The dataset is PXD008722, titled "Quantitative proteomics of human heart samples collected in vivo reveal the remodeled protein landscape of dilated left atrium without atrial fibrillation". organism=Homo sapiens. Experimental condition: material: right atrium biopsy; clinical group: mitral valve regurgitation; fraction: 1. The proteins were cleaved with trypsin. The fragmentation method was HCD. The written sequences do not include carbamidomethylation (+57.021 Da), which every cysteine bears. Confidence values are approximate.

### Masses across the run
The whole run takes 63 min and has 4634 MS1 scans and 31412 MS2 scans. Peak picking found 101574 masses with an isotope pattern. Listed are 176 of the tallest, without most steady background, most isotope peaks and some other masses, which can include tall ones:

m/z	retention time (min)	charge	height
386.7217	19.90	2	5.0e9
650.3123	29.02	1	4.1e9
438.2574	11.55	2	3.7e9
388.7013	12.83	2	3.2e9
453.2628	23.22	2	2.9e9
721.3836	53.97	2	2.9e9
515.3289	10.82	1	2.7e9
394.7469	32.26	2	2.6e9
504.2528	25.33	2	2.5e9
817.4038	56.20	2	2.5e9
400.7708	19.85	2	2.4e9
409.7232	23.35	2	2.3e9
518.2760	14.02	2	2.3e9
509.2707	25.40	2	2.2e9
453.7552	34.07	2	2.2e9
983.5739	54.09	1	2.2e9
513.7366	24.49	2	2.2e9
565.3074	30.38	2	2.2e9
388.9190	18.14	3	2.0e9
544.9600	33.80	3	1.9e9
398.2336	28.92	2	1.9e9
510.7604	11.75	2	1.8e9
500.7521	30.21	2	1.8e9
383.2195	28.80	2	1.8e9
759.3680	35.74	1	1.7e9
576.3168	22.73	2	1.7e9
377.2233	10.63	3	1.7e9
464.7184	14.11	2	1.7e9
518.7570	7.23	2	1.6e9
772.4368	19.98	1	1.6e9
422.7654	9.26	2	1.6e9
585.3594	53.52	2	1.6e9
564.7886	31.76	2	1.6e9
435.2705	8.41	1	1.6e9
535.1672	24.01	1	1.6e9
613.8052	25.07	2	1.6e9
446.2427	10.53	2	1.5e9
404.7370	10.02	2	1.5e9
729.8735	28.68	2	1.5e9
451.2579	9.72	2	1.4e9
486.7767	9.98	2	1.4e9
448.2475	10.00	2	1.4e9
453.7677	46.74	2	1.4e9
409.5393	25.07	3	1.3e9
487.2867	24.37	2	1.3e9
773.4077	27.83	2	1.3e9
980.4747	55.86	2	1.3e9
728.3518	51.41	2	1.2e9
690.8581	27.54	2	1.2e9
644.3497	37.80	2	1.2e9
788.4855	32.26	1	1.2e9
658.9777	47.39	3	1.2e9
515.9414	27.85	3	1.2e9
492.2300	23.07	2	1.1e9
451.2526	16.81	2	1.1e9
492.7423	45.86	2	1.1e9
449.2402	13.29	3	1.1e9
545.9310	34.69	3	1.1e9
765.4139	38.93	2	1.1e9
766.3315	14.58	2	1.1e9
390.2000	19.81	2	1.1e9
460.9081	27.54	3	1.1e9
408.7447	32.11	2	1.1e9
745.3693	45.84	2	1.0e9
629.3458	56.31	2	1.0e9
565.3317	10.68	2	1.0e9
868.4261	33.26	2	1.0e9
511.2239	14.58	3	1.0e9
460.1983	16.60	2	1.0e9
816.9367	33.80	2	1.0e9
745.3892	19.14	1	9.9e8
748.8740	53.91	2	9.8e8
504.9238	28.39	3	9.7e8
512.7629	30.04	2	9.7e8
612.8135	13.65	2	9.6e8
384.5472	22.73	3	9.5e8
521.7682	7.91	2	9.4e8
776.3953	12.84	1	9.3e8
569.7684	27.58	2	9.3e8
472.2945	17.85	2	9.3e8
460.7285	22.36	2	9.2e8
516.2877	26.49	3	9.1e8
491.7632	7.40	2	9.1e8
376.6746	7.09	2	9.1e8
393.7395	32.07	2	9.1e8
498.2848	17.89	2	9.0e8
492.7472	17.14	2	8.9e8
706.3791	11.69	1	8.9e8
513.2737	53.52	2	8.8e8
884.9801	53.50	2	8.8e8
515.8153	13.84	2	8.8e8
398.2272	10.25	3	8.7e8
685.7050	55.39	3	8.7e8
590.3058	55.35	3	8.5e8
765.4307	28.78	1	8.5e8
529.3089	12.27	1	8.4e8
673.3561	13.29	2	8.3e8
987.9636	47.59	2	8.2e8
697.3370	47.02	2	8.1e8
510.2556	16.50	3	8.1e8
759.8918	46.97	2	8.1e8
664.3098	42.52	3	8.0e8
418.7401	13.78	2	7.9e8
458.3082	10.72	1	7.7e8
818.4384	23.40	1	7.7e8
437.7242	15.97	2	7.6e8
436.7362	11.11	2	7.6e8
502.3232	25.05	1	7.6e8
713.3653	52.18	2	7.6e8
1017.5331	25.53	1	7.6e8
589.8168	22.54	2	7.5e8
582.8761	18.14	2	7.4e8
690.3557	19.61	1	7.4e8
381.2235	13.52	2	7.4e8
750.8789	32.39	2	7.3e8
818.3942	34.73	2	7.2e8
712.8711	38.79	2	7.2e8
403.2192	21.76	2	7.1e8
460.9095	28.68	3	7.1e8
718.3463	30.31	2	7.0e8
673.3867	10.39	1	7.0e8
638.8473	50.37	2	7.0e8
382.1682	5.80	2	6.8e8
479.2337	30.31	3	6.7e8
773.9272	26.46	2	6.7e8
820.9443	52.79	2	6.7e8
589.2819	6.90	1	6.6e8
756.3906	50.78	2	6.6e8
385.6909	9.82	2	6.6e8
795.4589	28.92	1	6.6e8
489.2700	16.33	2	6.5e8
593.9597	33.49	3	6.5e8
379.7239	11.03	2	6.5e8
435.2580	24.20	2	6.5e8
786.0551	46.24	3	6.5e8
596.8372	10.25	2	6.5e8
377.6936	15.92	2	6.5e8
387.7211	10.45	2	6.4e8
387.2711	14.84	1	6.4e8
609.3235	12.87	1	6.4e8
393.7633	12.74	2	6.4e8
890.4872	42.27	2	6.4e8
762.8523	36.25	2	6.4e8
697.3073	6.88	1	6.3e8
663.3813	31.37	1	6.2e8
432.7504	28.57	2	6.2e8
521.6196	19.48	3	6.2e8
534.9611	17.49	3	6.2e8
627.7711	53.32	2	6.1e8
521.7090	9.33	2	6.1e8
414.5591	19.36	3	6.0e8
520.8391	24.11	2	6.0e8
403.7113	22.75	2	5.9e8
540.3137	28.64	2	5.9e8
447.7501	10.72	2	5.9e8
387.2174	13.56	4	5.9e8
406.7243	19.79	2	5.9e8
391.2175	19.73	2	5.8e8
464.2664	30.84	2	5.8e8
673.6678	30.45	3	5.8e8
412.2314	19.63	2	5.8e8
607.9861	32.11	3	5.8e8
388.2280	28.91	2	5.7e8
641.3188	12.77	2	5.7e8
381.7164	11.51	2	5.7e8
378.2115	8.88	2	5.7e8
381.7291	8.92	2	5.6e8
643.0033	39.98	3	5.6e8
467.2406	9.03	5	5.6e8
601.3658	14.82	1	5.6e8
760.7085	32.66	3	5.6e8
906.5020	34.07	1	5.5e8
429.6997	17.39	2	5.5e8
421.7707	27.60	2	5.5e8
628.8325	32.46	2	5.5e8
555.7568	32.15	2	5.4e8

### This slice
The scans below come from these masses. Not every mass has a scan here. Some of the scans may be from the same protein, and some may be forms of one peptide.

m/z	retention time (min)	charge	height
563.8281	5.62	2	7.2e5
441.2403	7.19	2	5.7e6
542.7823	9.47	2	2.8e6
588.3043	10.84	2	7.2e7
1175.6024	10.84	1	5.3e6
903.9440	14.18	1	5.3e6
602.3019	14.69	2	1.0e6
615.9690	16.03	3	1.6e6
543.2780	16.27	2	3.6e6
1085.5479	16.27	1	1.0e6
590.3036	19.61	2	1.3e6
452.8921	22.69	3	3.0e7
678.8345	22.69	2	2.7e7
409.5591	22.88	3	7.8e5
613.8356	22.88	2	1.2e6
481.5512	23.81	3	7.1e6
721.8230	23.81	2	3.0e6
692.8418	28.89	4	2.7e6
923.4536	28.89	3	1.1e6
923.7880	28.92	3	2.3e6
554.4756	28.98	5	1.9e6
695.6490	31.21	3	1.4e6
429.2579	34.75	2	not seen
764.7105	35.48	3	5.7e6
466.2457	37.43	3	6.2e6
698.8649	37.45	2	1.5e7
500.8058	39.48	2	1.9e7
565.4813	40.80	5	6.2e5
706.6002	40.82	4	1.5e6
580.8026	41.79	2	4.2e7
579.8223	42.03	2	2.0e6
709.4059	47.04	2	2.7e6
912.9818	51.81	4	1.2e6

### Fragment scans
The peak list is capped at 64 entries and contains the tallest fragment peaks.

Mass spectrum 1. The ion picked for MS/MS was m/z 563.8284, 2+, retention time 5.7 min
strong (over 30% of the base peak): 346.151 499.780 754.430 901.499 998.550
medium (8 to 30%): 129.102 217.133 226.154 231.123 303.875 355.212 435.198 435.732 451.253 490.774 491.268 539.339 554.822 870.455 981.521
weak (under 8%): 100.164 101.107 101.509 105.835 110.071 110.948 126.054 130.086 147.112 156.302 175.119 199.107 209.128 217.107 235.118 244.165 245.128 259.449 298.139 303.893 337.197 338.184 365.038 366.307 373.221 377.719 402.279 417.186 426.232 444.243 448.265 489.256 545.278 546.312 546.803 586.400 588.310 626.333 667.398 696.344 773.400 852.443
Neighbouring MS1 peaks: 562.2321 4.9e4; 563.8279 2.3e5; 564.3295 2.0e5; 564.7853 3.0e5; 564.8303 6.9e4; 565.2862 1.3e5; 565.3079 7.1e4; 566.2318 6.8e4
Suggested sequence: KPFSQHVRK
Match probability: 99%
Protein: Large ribosomal subunit protein eL6 (RPL6, Q02878)
Interpreted peaks: y(1) (147.112), y(3) (402.279), y(4) (539.339), y(5) (667.398), y(6) (754.430), y(6)(2+) (377.719), y(7) (901.499), y(7)(2+) (451.253), y(8) (998.550), y(8)(2+) (499.780), b(2) (226.154), b(3) (373.221), b(5) (588.310), b(8)(2+) (490.774), y(1)-18 (129.102), y(1)-17 (130.086), y(8)-17 (981.521), y(8)-17(2+) (491.268), b(2)-17 (209.128), b(3)-18 (355.212), a(1) (101.107), precursor-18(2+) (554.822), internal-PF-28 (217.133), internal-PF (245.128), internal-PFSQHV (696.344), immonium H (110.071)

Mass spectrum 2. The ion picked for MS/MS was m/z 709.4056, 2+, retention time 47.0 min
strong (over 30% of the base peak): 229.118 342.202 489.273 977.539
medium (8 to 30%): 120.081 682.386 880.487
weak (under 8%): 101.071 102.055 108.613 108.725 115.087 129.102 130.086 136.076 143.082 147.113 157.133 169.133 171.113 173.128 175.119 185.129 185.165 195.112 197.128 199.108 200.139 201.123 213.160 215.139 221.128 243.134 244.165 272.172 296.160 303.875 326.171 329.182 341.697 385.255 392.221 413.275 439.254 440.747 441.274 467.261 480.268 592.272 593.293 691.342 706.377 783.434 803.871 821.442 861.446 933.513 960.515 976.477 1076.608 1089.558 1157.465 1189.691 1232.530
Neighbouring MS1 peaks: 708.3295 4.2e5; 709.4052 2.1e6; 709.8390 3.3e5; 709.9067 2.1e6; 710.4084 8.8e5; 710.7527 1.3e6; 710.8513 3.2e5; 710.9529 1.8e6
Suggested sequence: VELVPPTPAEIPR
Match probability: 99%
Protein: ATP synthase F(0) complex subunit g, mitochondrial (ATP5MG, O75964) (or a close relative)
Interpreted peaks: y(1) (175.119), y(2) (272.172), y(3) (385.255), y(6) (682.386), y(6)(2+) (341.697), y(7) (783.434), y(7)(2+) (392.221), y(8) (880.487), y(8)(2+) (440.747), y(9) (977.539), y(9)(2+) (489.273), y(10) (1076.608), y(11) (1189.691), b(2) (229.118), b(3) (342.202), b(4) (441.274), y(9)-17 (960.515), y(9)-18(2+) (480.268), a(2) (201.123), a(4) (413.275), internal-VP-28 (169.133), internal-PT-28 (171.113), internal-LV-28 (185.165), internal-PP (195.112), internal-VP (197.128), internal-PT (199.108), internal-LV (213.160), internal-EL-28 (215.139), internal-EL (243.134), internal-PPT (296.160), internal-ELVP (439.254), internal-PPTPAE (593.293), immonium E (102.055)

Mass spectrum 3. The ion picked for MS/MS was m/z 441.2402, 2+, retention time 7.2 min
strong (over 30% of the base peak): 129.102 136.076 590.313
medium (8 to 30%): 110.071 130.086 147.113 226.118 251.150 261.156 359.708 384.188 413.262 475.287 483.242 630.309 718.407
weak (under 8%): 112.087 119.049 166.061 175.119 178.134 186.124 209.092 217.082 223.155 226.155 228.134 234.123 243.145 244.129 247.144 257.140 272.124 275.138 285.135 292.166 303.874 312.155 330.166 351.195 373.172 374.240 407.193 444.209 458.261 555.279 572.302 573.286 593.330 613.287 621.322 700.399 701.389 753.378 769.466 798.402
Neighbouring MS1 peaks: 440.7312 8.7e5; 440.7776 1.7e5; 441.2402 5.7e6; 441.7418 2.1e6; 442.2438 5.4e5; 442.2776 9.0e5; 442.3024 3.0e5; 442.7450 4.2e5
Suggested sequence: YKDTINK
Match probability: 99%
Protein: Rho-associated protein kinase 1 (ROCK1, Q13464)
Interpreted peaks: y(1) (147.113), y(2) (261.156), y(3) (374.240), y(4) (475.287), y(5) (590.313), y(6) (718.407), y(6)(2+) (359.708), b(2) (292.166), b(3) (407.193), b(5) (621.322), y(1)-18 (129.102), y(1)-17 (130.086), y(2)-18 (243.145), y(2)-17 (244.129), y(4)-17 (458.261), y(5)-18 (572.302), y(5)-17 (573.286), y(6)-18 (700.399), y(6)-17(2+) (351.195), b(2)-17 (275.138), a(5) (593.330), internal-DT (217.082), internal-IN (228.134), internal-DTI-18 (312.155), internal-DTI (330.166), internal-DTIN (444.209), immonium Y (136.076)

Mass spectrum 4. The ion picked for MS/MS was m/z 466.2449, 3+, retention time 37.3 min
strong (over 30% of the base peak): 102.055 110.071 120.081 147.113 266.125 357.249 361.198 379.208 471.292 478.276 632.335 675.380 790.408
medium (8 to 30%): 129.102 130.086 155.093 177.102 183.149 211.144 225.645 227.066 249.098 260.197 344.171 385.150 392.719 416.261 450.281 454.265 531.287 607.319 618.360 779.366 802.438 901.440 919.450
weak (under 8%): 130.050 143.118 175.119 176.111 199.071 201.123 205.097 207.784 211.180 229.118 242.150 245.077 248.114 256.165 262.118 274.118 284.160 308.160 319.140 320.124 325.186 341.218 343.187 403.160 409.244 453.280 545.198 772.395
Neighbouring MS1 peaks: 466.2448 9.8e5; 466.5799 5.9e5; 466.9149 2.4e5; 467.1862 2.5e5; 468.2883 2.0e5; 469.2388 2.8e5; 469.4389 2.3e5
Suggested sequence: HQLVEDGFNPLK
Match probability: 99%
Protein: Long-chain fatty acid transport protein 6 (SLC27A6, Q9Y2P4)
Interpreted peaks: y(1) (147.113), y(2) (260.197), y(3) (357.249), y(4) (471.292), y(5) (618.360), y(6) (675.380), y(7) (790.408), y(8) (919.450), b(2) (266.125), b(3) (379.208), b(4) (478.276), b(5) (607.319), b(7) (779.366), y(1)-18 (129.102), y(1)-17 (130.086), y(4)-18 (453.280), y(4)-17 (454.265), y(7)-18 (772.395), y(8)-18 (901.440), b(2)-18 (248.114), b(2)-17 (249.098), b(3)-18 (361.198), a(4) (450.281), internal-GF-28 (177.102), internal-PL-28 (183.149), internal-VE-28 (201.123), internal-GF (205.097), internal-PL (211.144), internal-ED-18 (227.066), internal-VE (229.118), internal-QL (242.150), internal-ED (245.077), internal-FN (262.118), internal-GFN (319.140), internal-DGF (320.124), internal-NPL (325.186), internal-QLV (341.218), immonium E (102.055), immonium H (110.071), immonium F (120.081)

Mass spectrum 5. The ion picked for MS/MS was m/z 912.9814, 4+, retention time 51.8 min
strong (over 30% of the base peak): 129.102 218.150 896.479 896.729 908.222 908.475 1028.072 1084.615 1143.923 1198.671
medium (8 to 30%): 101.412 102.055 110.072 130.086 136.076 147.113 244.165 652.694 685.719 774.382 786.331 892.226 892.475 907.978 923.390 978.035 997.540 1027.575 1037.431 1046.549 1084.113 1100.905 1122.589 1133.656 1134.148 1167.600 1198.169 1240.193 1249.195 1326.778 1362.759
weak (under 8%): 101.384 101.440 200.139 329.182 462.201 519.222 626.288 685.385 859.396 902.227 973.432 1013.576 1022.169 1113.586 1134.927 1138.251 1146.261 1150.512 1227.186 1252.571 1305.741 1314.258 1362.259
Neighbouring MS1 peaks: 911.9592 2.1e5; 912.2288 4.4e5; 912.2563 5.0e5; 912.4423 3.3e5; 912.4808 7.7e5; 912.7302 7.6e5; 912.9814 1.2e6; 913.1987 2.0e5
Suggested sequence: VKLERPVIYIDQTRENVLVETLNHEM(+15.99)YEAK selected as M+3
Match probability: 90%
Protein: Amine oxidase [flavin-containing] B (MAOB, P27338)
Interpreted peaks: y(1) (147.113), y(2) (218.150), y(6) (786.331), y(7) (923.390), y(7)(2+) (462.201), y(8) (1037.431), y(8)(2+) (519.222), y(9) (1150.512), y(10)(2+) (626.288), b(11) (1326.778), b(16)(2+) (978.035), b(17)(2+) (1027.575), b(17)(3+) (685.385), b(18)(2+) (1084.113), b(19)(2+) (1133.656), b(20)(2+) (1198.169), b(23)(2+) (1362.259), y(1)-18 (129.102), y(1)-17 (130.086), y(2)-18 (200.139), y(3)-18 (329.182), y(7)-64 (859.396), y(8)-64 (973.432), b(21)-17(2+) (1240.193), precursor-17(4+) (907.978), immonium E (102.055), immonium H (110.072), immonium Y (136.076), b(17)(3+)+i (685.719), precursor-17(4+)+i (908.222), precursor-17(4+)+2i (908.475), b(17)(2+)+i (1028.072), b(18)(2+)+i (1084.615), b(19)(2+)+i (1134.148), b(20)(2+)+i (1198.671), b(23)(2+)+i (1362.759)

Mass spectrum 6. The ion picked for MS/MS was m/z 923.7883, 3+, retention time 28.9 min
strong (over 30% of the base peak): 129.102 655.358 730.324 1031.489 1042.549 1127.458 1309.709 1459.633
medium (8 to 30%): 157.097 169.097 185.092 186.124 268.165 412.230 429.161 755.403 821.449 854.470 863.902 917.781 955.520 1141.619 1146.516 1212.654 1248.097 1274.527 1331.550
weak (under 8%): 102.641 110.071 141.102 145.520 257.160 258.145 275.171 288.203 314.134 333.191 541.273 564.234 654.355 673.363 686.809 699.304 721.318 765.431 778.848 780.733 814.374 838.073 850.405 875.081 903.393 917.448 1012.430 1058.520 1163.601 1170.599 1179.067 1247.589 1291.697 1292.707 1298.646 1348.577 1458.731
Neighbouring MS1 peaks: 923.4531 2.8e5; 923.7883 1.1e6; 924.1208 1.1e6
Suggested sequence: SPEDPSRNEDFGKPAVSTVTLEHQK selected as M+1
Match probability: 99%
Protein: Supervillin (SVIL, O95425)
Interpreted peaks: y(2) (275.171), y(3) (412.230), y(4) (541.273), y(5) (654.355), y(6) (755.403), y(7) (854.470), y(8) (955.520), y(9) (1042.549), y(10) (1141.619), y(11) (1212.654), y(12) (1309.709), y(12)(2+) (655.358), y(15)(2+) (821.449), y(21)(2+) (1170.599), b(2) (185.092), b(3) (314.134), b(4) (429.161), b(9) (1012.430), b(10) (1127.458), b(10)(2+) (564.234), b(11) (1274.527), b(12) (1331.550), b(13) (1459.633), b(13)(2+) (730.324), b(14)(2+) (778.848), b(15)(2+) (814.374), b(16)(2+) (863.902), b(22)(2+) (1179.067), b(23)(2+) (1247.589), y(1)-18 (129.102), y(2)-18 (257.160), y(2)-17 (258.145), y(12)-18 (1291.697), b(13)-18(2+) (721.318), a(2) (157.097), precursor-18(3+) (917.448), precursor-17(3+) (917.781), internal-PA-28 (141.102), internal-PA (169.097), internal-GK (186.124), internal-PAV (268.165), internal-FGK (333.191), internal-PSRNED (699.304), immonium H (110.071), b(23)(2+)+i (1248.097), y(12)-18+i (1292.707)

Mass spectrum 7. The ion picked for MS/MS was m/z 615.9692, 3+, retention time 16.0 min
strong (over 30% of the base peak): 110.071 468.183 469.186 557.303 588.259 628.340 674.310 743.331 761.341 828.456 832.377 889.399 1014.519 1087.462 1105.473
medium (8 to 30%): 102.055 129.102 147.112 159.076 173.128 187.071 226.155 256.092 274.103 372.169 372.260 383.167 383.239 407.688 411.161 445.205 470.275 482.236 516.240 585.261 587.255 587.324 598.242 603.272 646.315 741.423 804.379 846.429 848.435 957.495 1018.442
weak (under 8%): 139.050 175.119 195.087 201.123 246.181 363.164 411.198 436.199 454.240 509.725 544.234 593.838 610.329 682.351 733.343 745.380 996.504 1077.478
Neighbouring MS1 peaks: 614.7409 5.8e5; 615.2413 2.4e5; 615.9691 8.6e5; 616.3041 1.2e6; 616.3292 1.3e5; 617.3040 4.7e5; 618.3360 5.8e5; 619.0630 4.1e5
Suggested sequence: RETESASAGESIASSHVK
Match probability: 99%
Protein: Very large A-kinase anchor protein (CRYBG3, Q68DQ2)
Interpreted peaks: y(1) (147.112), y(2) (246.181), y(3) (383.239), y(4) (470.275), y(5) (557.303), y(6) (628.340), y(7) (741.423), y(8) (828.456), y(9) (957.495), y(10) (1014.519), b(4) (516.240), b(5) (603.272), b(6) (674.310), b(7) (761.341), b(8) (832.377), b(9) (889.399), b(9)(2+) (445.205), b(10) (1018.442), b(10)(2+) (509.725), b(11) (1105.473), y(1)-18 (129.102), y(6)-18 (610.329), y(10)-18 (996.504), b(5)-18 (585.261), b(7)-18 (743.331), b(7)-18(2+) (372.169), b(8)-18(2+) (407.688), b(9)-18(2+) (436.199), b(11)-18 (1087.462), b(11)-18(2+) (544.234), a(6) (646.315), a(7) (733.343), a(8) (804.379), a(11) (1077.478), internal-SA (159.076), internal-SI-28 (173.128), internal-GE (187.071), internal-SI (201.123), internal-GES-18 (256.092), internal-GES (274.103), internal-ASSH (383.167), internal-SSHV (411.198), immonium E (102.055), immonium H (110.071)

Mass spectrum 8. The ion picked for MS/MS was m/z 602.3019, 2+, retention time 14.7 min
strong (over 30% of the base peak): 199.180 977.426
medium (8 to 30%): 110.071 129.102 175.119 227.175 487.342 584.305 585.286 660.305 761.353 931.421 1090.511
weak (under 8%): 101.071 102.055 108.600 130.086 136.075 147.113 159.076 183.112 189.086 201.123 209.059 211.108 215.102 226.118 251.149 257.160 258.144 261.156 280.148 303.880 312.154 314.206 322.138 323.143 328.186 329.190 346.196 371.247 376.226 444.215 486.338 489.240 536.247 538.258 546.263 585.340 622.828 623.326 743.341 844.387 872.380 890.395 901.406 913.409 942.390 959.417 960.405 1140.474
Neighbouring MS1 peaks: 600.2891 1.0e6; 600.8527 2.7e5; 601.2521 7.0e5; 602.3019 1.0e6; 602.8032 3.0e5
Suggested sequence: IIST(+27.99)TNGGQER
Match probability: 90%
Protein: Amine oxidase [flavin-containing] B (MAOB, P27338)
Interpreted peaks: y(1) (175.119), y(4) (489.240), y(5) (546.263), y(6) (660.305), y(7) (761.353), y(8) (890.395), y(9) (977.426), y(10) (1090.511), b(2) (227.175), b(3) (314.206), y(7)-18 (743.341), y(8)-18 (872.380), y(9)-18 (959.417), y(9)-17 (960.405), a(2) (199.180), internal-IS-18 (183.112), internal-IS (201.123), immonium Q (101.071), immonium E (102.055)

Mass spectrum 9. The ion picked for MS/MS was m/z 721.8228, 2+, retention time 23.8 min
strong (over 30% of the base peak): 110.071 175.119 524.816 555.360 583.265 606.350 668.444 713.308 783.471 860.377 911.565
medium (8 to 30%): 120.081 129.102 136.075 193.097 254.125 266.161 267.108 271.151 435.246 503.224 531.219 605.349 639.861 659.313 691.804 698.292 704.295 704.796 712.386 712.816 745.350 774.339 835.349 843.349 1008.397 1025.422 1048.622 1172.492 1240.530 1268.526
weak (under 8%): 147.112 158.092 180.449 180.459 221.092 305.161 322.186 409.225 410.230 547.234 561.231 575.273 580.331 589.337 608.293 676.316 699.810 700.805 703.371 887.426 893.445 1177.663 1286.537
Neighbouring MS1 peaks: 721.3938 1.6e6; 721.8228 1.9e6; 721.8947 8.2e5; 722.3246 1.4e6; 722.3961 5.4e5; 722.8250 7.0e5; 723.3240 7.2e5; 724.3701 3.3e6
Suggested sequence: NRFW(+3.99)HDTCFR
Match probability: 90%
Protein: Isoform 1 of Four and a half LIM domains protein 1 (FHL1, Q13642-1) (or a close relative)
Interpreted peaks: y(1) (175.119), y(2) (322.186), y(4) (583.265), y(5) (698.292), y(6) (835.349), y(7) (1025.422), y(8) (1172.492), b(2) (271.151), b(4) (608.293), b(5) (745.350), b(6) (860.377), b(8)(2+) (561.231), b(9) (1268.526), y(1)-17 (158.092), y(2)-17 (305.161), y(7)-17 (1008.397), b(2)-17 (254.125), b(6)-17 (843.349), a(9) (1240.530), precursor-18(2+) (712.816), precursor-17(2+) (713.308), immonium H (110.071), immonium F (120.081)

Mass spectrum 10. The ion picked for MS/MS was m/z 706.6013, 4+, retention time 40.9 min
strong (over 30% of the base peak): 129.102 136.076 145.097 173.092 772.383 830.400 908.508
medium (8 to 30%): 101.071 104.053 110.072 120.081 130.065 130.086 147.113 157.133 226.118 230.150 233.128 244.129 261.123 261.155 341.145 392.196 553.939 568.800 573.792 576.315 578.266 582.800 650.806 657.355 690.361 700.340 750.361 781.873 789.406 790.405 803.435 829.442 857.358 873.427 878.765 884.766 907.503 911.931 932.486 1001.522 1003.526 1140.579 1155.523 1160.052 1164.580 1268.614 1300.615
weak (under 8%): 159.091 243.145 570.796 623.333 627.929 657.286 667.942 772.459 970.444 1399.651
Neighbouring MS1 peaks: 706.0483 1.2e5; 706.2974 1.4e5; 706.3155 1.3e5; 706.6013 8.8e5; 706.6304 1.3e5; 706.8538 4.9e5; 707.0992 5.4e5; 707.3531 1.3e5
Suggested sequence: TAENKLDTKYPYVCHAELNAIMNK
Match probability: 99%
Protein: Deoxycytidylate deaminase (DCTD, P32321)
Interpreted peaks: y(1) (147.113), y(2) (261.155), y(3) (392.196), y(5) (576.315), y(6) (690.361), y(7) (803.435), y(8) (932.486), y(9) (1003.526), y(10) (1140.579), y(10)(2+) (570.796), y(11) (1300.615), y(11)(2+) (650.806), y(12)(2+) (700.340), y(13)(2+) (781.873), y(14)(2+) (830.400), y(14)(3+) (553.939), y(15)(2+) (911.931), b(2) (173.092), b(6) (657.355), b(7) (772.383), b(8) (873.427), b(9) (1001.522), b(10) (1164.580), b(10)(2+) (582.800), b(20)(2+) (1160.052), y(1)-18 (129.102), y(1)-17 (130.086), y(2)-18 (243.145), y(2)-17 (244.129), b(10)-18(2+) (573.792), a(2) (145.097), internal-TK (230.150), internal-YP-28 (233.128), internal-YP (261.123), immonium M (104.053), immonium H (110.072), immonium Y (136.076)

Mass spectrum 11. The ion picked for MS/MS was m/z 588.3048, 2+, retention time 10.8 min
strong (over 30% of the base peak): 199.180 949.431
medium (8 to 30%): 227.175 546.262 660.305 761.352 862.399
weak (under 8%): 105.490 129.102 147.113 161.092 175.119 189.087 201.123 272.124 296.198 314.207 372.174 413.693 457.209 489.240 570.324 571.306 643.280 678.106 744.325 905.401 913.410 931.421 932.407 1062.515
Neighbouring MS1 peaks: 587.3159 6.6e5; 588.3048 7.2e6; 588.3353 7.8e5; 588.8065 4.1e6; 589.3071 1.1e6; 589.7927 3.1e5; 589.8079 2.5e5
Relative to scan 8, this peptide measures about 27.99 Da lighter. Shared peaks include that scan's b(2), b(3), y(1), y(4), y(5), y(6) and y(7). Moved by the same mass: that scan's y(8) to 862.399, y(9) to 949.431, y(10) to 1062.515.
Suggested sequence: IISTTNGGQER
Match probability: 99%
Protein: Amine oxidase [flavin-containing] B (MAOB, P27338)
Interpreted peaks: y(1) (175.119), y(4) (489.240), y(5) (546.262), y(6) (660.305), y(7) (761.352), y(8) (862.399), y(9) (949.431), y(10) (1062.515), b(2) (227.175), b(3) (314.207), y(6)-17 (643.280), y(7)-17 (744.325), y(7)-18(2+) (372.174), y(9)-18 (931.421), y(9)-17 (932.407), b(3)-18 (296.198), a(2) (199.180), internal-ST-28 (161.092), internal-ST (189.087), internal-IS (201.123)

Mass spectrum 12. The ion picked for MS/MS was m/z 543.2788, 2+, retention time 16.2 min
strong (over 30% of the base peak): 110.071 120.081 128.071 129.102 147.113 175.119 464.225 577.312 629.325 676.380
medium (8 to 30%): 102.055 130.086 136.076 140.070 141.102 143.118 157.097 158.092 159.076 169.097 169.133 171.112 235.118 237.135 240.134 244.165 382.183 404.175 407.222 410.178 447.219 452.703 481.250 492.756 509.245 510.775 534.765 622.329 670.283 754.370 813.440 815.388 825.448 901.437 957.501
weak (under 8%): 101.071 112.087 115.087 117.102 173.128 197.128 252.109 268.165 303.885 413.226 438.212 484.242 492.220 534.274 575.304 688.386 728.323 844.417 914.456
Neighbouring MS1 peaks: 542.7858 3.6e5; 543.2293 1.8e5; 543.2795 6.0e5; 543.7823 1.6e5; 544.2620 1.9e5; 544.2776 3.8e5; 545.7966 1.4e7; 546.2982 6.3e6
Suggested sequence: TGNHVLSMAR
Match probability: 99%
Protein: Copine-5 (CPNE5, Q9HCH3)
Interpreted peaks: y(1) (175.119), y(4) (464.225), y(5) (577.312), y(6) (676.380), y(7) (813.440), y(7)(2+) (407.222), y(9)(2+) (492.756), b(2) (159.076), b(4) (410.178), b(5) (509.245), b(6) (622.329), y(1)-17 (158.092), y(9)-17(2+) (484.242), b(5)-17 (492.220), b(9)-18(2+) (447.219), a(4) (382.183), a(5) (481.250), precursor-18(2+) (534.274), precursor-17(2+) (534.765), immonium H (110.071), immonium R-17 (112.087)

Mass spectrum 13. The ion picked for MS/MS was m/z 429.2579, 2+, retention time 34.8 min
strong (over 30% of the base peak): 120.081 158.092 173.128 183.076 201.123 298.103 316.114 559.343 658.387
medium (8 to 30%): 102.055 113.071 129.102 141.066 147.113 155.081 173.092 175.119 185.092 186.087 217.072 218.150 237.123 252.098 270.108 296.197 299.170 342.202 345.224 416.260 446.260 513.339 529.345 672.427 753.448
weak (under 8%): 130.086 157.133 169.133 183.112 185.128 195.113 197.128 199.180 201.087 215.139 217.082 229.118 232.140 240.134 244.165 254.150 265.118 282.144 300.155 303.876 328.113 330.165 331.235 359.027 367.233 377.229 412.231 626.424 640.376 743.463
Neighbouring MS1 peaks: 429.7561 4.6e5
Suggested sequence: NALLS(+27.99)LAK
Match probability: 90%
Protein: Annexin A1 (ANXA1, P04083)
Interpreted peaks: y(1) (147.113), y(2) (218.150), y(3) (331.235), y(4) (446.260), y(5) (559.343), y(6) (672.427), y(7) (743.463), b(2) (186.087), b(3) (299.170), y(1)-18 (129.102), y(1)-17 (130.086), y(2)-17 (201.123), b(3)-17 (282.144), a(2) (158.092), internal-S(+27.99)LA (300.155), internal-LLS(+27.99) (342.202)

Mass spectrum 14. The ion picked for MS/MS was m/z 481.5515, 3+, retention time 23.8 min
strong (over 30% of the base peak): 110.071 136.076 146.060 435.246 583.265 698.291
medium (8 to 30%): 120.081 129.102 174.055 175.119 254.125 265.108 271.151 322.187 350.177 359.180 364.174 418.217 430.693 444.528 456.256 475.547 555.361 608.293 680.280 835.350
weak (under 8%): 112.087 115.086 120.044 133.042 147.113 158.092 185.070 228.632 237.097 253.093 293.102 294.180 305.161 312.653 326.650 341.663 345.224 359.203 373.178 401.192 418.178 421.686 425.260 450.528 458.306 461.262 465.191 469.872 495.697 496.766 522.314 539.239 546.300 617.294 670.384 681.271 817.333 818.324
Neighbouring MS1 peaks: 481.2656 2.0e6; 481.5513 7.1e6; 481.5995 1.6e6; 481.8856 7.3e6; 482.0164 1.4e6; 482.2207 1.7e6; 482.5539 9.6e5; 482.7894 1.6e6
The same neutral mass as scan 9, in a different charge state and at about the same time. Recurring here: that scan's b(2), b(4), y(1), y(2), y(4), y(5) and y(6).
Suggested sequence: NRFW(+3.99)HDTCFR
Match probability: 90%
Protein: Isoform 1 of Four and a half LIM domains protein 1 (FHL1, Q13642-1) (or a close relative)
Interpreted peaks: y(1) (175.119), y(2) (322.187), y(4) (583.265), y(5) (698.291), y(6) (835.350), y(6)(2+) (418.178), b(2) (271.151), b(3) (418.217), b(4) (608.293), b(5)(2+) (373.178), b(6)(2+) (430.693), y(1)-17 (158.092), y(2)-17 (305.161), y(3)-17 (465.191), y(5)-18 (680.280), y(5)-17 (681.271), y(6)-18 (817.333), y(6)-17 (818.324), b(2)-17 (254.125), b(3)-17 (401.192), b(5)-18(2+) (364.174), b(6)-18(2+) (421.686), precursor-18(3+) (475.547), internal-HD (253.093), immonium H (110.071), immonium R-17 (112.087), immonium F (120.081), immonium C(cam) (133.042)

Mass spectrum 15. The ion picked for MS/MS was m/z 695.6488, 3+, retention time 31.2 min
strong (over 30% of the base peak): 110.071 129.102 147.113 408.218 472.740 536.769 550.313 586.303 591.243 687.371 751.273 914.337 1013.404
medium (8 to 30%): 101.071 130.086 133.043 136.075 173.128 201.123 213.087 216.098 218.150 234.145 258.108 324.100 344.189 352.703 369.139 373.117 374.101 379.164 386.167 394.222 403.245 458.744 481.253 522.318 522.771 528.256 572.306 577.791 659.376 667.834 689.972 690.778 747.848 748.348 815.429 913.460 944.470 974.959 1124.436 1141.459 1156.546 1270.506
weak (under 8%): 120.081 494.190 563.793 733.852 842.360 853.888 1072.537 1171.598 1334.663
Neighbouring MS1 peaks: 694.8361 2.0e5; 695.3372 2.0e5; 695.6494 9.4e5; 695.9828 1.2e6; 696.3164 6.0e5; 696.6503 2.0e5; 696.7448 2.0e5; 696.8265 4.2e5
Suggested sequence: unidentified

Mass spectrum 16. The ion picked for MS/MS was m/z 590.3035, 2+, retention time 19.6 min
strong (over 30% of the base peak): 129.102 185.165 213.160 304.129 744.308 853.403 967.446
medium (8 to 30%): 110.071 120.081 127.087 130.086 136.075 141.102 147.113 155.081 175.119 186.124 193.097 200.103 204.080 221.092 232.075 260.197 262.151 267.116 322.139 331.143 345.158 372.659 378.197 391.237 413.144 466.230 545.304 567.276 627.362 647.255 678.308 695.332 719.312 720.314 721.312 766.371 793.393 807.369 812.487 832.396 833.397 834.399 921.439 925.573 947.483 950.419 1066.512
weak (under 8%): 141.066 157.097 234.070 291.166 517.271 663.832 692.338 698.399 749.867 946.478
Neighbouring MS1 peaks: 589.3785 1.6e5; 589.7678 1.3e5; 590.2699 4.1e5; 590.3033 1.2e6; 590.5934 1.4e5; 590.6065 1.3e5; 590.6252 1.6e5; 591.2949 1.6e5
Suggested sequence: IVNSAQTGS(+27.99)FK
Match probability: 85%
Not ruled out: another sequence or form 15%
Protein: ATP synthase F(0) complex subunit g, mitochondrial (ATP5MG, O75964)
Interpreted peaks: y(1) (147.113), y(4) (466.230), y(5) (567.276), y(6) (695.332), y(7) (766.371), y(8) (853.403), y(9) (967.446), y(10) (1066.512), b(2) (213.160), y(1)-18 (129.102), y(1)-17 (130.086), y(6)-17 (678.308), y(9)-17 (950.419), a(2) (185.165), immonium F (120.081)

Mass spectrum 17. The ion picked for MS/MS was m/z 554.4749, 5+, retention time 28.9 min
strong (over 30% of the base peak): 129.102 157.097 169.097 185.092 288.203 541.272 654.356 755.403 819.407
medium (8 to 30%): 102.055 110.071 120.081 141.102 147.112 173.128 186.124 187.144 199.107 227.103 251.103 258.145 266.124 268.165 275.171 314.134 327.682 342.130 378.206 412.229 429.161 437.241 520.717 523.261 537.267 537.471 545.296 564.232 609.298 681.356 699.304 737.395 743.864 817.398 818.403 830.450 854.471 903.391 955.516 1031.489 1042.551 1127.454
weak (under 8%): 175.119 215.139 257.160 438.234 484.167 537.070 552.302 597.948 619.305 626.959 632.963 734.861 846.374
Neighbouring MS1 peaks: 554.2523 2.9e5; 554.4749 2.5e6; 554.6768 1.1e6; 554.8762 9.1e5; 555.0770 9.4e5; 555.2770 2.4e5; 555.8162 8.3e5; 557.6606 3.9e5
Suggested sequence: SPEDPSRNEDFGKPAVSTVTLEHQK
Match probability: 99%
Protein: Supervillin (SVIL, O95425)
Interpreted peaks: y(1) (147.112), y(2) (275.171), y(3) (412.229), y(4) (541.272), y(5) (654.356), y(5)(2+) (327.682), y(6) (755.403), y(6)(2+) (378.206), y(7) (854.471), y(8) (955.516), y(9) (1042.551), y(12)(3+) (437.241), y(24)(5+) (537.070), b(2) (185.092), b(3) (314.134), b(4) (429.161), b(10) (1127.454), b(10)(2+) (564.232), y(1)-18 (129.102), y(2)-18 (257.160), y(2)-17 (258.145), y(4)-18 (523.261), y(6)-18 (737.395), a(2) (157.097), internal-PA-28 (141.102), internal-PA (169.097), internal-GK (186.124), internal-TL-28 (187.144), internal-PE-28 (199.107), internal-TL (215.139), internal-PE (227.103), internal-HQ (266.124), internal-PAV (268.165), internal-PED (342.130), internal-PSRNED (699.304), immonium E (102.055), immonium H (110.071), immonium F (120.081), y(24)(5+)+i (537.267), y(24)(5+)+2i (537.471)

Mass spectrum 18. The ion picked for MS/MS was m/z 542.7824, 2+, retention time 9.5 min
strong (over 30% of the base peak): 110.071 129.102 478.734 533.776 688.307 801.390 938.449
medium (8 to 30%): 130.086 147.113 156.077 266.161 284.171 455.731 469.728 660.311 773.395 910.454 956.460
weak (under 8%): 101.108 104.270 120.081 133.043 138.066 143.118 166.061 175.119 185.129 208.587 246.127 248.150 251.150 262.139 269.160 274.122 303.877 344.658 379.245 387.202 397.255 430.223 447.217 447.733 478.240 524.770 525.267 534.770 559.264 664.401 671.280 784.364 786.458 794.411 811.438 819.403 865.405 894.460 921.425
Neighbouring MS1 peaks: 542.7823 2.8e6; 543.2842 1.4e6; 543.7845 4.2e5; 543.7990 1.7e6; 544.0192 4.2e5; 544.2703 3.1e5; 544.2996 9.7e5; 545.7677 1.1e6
Suggested sequence: CLREEIHK
Match probability: 99%
Protein: Transmembrane emp24 domain-containing protein 10 (TMED10, P49755)
Interpreted peaks: y(1) (147.113), y(2) (284.171), y(3) (397.255), y(6) (811.438), b(2) (274.122), b(3) (430.223), b(4) (559.264), b(5) (688.307), b(5)(2+) (344.658), b(6) (801.390), b(7) (938.449), b(7)(2+) (469.728), y(1)-18 (129.102), y(1)-17 (130.086), y(2)-18 (266.161), y(3)-18 (379.245), y(6)-17 (794.411), b(5)-17 (671.280), b(6)-17 (784.364), b(7)-17 (921.425), a(1) (133.043), a(2) (246.127), a(5) (660.311), a(6) (773.395), a(7) (910.454), precursor-18(2+) (533.776), internal-IH (251.150), immonium K (101.108), immonium H (110.071)

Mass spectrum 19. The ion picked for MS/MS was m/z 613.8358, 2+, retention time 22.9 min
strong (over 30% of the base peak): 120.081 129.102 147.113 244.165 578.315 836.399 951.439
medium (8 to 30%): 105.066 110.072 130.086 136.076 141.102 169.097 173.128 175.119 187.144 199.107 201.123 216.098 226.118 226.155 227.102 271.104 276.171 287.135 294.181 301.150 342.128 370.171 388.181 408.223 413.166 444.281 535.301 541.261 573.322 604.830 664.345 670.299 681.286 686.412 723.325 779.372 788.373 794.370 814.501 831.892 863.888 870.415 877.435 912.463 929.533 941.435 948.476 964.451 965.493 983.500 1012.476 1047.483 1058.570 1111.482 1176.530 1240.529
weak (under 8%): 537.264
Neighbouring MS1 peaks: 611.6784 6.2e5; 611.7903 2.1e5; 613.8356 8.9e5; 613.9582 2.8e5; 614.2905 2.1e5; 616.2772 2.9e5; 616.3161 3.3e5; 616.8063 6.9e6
Suggested sequence: APEDKIESLPK
Match probability: 99%
Protein: Very large A-kinase anchor protein (CRYBG3, Q68DQ2)
Interpreted peaks: y(1) (147.113), y(2) (244.165), y(4) (444.281), y(5) (573.322), y(6) (686.412), y(7) (814.501), y(8) (929.533), y(9) (1058.570), y(10)(2+) (578.315), b(2) (169.097), b(4) (413.166), b(5) (541.261), b(8) (870.415), b(9) (983.500), y(1)-18 (129.102), y(1)-17 (130.086), y(2)-18 (226.155), b(9)-18 (965.493), a(2) (141.102), precursor-18(2+) (604.830), internal-PED (342.128)

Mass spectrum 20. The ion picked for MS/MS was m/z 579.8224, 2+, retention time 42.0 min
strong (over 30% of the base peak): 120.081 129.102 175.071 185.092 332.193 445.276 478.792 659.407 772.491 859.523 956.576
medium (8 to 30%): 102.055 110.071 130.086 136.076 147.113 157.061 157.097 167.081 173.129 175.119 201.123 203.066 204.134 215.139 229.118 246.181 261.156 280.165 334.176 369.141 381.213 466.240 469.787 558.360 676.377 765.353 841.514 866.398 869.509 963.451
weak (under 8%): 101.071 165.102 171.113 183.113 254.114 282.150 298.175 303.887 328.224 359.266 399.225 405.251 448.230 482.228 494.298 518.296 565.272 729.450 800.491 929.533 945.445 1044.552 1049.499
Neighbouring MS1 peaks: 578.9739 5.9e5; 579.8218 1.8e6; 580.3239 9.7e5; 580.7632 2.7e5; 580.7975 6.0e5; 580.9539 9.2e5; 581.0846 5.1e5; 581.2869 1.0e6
Suggested sequence: SS(+27.99)PSLTILAGGK
Match probability: 40%
Not ruled out: S(+27.99)SPSLTILAGGK 40%; (+27.99)-SSPSLTILAGGK 10%
Protein: Delta-1-pyrroline-5-carboxylate dehydrogenase, mitochondrial (ALDH4A1, P30038)
Interpreted peaks (first sequence): y(1) (147.113), y(2) (204.134), y(3) (261.156), y(4) (332.193), y(5) (445.276), y(6) (558.360), y(7) (659.407), y(8) (772.491), y(9) (859.523), y(10) (956.576), y(10)(2+) (478.792), b(2) (203.066), y(1)-18 (129.102), y(1)-17 (130.086), y(9)-18 (841.514), y(10)-18(2+) (469.787), b(4)-18 (369.141), b(5)-18 (482.228), a(2) (175.071), internal-PS-28 (157.097), internal-PS-18 (167.081), internal-SL-28 (173.129), internal-SL-18 (183.113), internal-PS (185.092), internal-SL (201.123), internal-LT (215.139), internal-PSL-18 (280.165), internal-PSL (298.175), internal-LTI (328.224), internal-PSLT (399.225)

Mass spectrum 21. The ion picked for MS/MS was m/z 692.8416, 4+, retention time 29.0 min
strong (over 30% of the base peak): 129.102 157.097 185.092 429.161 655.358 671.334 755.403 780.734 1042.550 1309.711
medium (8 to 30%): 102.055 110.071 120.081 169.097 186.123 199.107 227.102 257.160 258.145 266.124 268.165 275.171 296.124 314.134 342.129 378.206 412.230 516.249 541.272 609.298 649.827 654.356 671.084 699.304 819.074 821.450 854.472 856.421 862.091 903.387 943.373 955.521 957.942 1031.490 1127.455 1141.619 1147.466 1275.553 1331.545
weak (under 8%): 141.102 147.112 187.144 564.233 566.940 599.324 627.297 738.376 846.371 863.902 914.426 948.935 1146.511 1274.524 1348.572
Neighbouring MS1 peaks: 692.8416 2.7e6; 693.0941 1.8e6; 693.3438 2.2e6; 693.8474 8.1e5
The same neutral mass as scan 17, in a different charge state and at about the same time. The peaks in common include that scan's y(3), y(4), y(5), y(6), y(6)(2+), y(7), y(8) and y(9).
Suggested sequence: SPEDPSRNEDFGKPAVSTVTLEHQK
Match probability: 99%
Protein: Supervillin (SVIL, O95425)
Interpreted peaks: y(1) (147.112), y(2) (275.171), y(3) (412.230), y(4) (541.272), y(5) (654.356), y(6) (755.403), y(6)(2+) (378.206), y(7) (854.472), y(8) (955.521), y(9) (1042.550), y(10) (1141.619), y(12) (1309.711), y(12)(2+) (655.358), y(15)(2+) (821.450), y(21)(3+) (780.734), y(22)(3+) (819.074), y(23)(3+) (862.091), y(24)(4+) (671.084), b(2) (185.092), b(3) (314.134), b(4) (429.161), b(10) (1127.455), b(10)(2+) (564.233), b(11) (1274.524), b(12) (1331.545), b(16)(2+) (863.902), b(18)(2+) (957.942), y(1)-18 (129.102), y(2)-18 (257.160), y(2)-17 (258.145), y(6)-17 (738.376), b(3)-18 (296.124), b(18)-18(2+) (948.935), a(2) (157.097), internal-PA-28 (141.102), internal-PA (169.097), internal-GK (186.123), internal-PE-28 (199.107), internal-PE (227.102), internal-HQ (266.124), internal-PAV (268.165), internal-PED (342.129), internal-PSRNED (699.304), immonium E (102.055), immonium H (110.071), immonium F (120.081), y(24)(4+)+i (671.334)

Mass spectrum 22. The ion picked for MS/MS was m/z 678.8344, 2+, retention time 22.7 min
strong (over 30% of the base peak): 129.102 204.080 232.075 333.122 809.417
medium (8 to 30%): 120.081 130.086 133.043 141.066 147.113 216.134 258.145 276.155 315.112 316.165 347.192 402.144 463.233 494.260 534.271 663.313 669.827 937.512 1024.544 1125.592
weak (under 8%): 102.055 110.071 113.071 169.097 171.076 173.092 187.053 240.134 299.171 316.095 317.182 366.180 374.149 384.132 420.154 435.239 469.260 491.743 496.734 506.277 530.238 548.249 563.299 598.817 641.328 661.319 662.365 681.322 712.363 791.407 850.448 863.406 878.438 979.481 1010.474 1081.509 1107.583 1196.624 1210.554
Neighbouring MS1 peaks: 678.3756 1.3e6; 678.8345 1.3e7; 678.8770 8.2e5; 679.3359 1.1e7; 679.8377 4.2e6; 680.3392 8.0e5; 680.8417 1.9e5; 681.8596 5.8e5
Suggested sequence: CATSKPAFFAEK
Match probability: 99%
Protein: Annexin A1 (ANXA1, P04083)
Interpreted peaks: y(1) (147.113), y(2) (276.155), y(3) (347.192), y(4) (494.260), y(5) (641.328), y(6) (712.363), y(7) (809.417), y(8) (937.512), y(8)(2+) (469.260), y(9) (1024.544), y(10) (1125.592), y(10)(2+) (563.299), y(11) (1196.624), y(11)(2+) (598.817), b(2) (232.075), b(3) (333.122), b(4) (420.154), b(5) (548.249), b(8) (863.406), b(9) (1010.474), b(10) (1081.509), b(11) (1210.554), y(1)-18 (129.102), y(1)-17 (130.086), y(2)-18 (258.145), y(7)-18 (791.407), y(10)-18 (1107.583), b(3)-18 (315.112), b(4)-18 (402.144), b(5)-18 (530.238), b(9)-18(2+) (496.734), a(1) (133.043), a(2) (204.080), precursor-18(2+) (669.827), internal-PA (169.097), internal-AT (173.092), internal-SK (216.134), internal-TSK-18 (299.171), internal-PAF (316.165), internal-TSK (317.182), internal-AFF (366.180), internal-PAFF (463.233), internal-PAFFA (534.271), internal-PAFFAE (663.313), immonium E (102.055), immonium F (120.081)

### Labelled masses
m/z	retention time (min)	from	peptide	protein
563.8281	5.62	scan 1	KPFSQHVRK	RPL6
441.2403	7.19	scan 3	YKDTINK	ROCK1
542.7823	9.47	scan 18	CLREEIHK	TMED10
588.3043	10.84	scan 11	IISTTNGGQER	MAOB
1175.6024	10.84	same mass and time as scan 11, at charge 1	IISTTNGGQER	MAOB
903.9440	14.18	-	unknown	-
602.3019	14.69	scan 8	IIST(+27.99)TNGGQER	MAOB
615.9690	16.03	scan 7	RETESASAGESIASSHVK	CRYBG3
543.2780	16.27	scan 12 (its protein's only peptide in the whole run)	TGNHVLSMAR	CPNE5 (rests on one peptide)
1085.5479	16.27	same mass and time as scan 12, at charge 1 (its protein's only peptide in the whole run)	TGNHVLSMAR	CPNE5 (rests on one peptide)
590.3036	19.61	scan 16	IVNSAQTGS(+27.99)FK	ATP5MG
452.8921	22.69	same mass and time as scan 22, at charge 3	CATSKPAFFAEK	ANXA1
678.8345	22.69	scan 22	CATSKPAFFAEK	ANXA1
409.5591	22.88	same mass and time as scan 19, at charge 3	APEDKIESLPK	CRYBG3
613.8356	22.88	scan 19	APEDKIESLPK	CRYBG3
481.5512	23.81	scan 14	NRFW(+3.99)HDTCFR	FHL1 (or a close relative)
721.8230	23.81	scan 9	NRFW(+3.99)HDTCFR	FHL1 (or a close relative)
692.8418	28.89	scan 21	SPEDPSRNEDFGKPAVSTVTLEHQK	SVIL
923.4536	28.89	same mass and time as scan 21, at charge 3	SPEDPSRNEDFGKPAVSTVTLEHQK	SVIL
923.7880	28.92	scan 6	SPEDPSRNEDFGKPAVSTVTLEHQK selected as M+1	SVIL
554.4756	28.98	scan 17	SPEDPSRNEDFGKPAVSTVTLEHQK	SVIL
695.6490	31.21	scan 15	unknown	-
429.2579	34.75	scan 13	NALLS(+27.99)LAK	ANXA1
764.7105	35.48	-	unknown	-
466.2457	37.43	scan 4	HQLVEDGFNPLK	SLC27A6
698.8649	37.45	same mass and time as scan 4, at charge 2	HQLVEDGFNPLK	SLC27A6
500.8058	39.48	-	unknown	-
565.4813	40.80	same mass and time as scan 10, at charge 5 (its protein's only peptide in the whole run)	TAENKLDTKYPYVCHAELNAIMNK	DCTD (rests on one peptide)
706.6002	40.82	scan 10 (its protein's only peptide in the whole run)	TAENKLDTKYPYVCHAELNAIMNK	DCTD (rests on one peptide)
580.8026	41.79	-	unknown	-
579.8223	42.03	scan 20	SS(+27.99)PSLTILAGGK (site uncertain)	ALDH4A1
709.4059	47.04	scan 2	VELVPPTPAEIPR	ATP5MG (or a close relative)
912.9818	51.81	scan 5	VKLERPVIYIDQTRENVLVETLNHEM(+15.99)YEAK selected as M+3	MAOB

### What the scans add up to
- Scans 2 and 16: 2 peptides of ATP synthase F(0) complex subunit g, mitochondrial (ATP5MG, O75964). These scans cover residues 36-48 and 56-66 of its 103 residues. 1 of the peptides could also come from a close relative.
- Scans 5, 8 and 11: 2 peptides of Amine oxidase [flavin-containing] B (MAOB, P27338). These scans cover residues 198-208 and 229-258 of its 520 residues.
- Scans 7 and 19: 2 peptides of Very large A-kinase anchor protein (CRYBG3, Q68DQ2). These scans cover residues 529-557 of its 2970 residues.
- Scans 13 and 22: 2 peptides of Annexin A1 (ANXA1, P04083). These scans cover residues 178-185 and 270-281 of its 346 residues.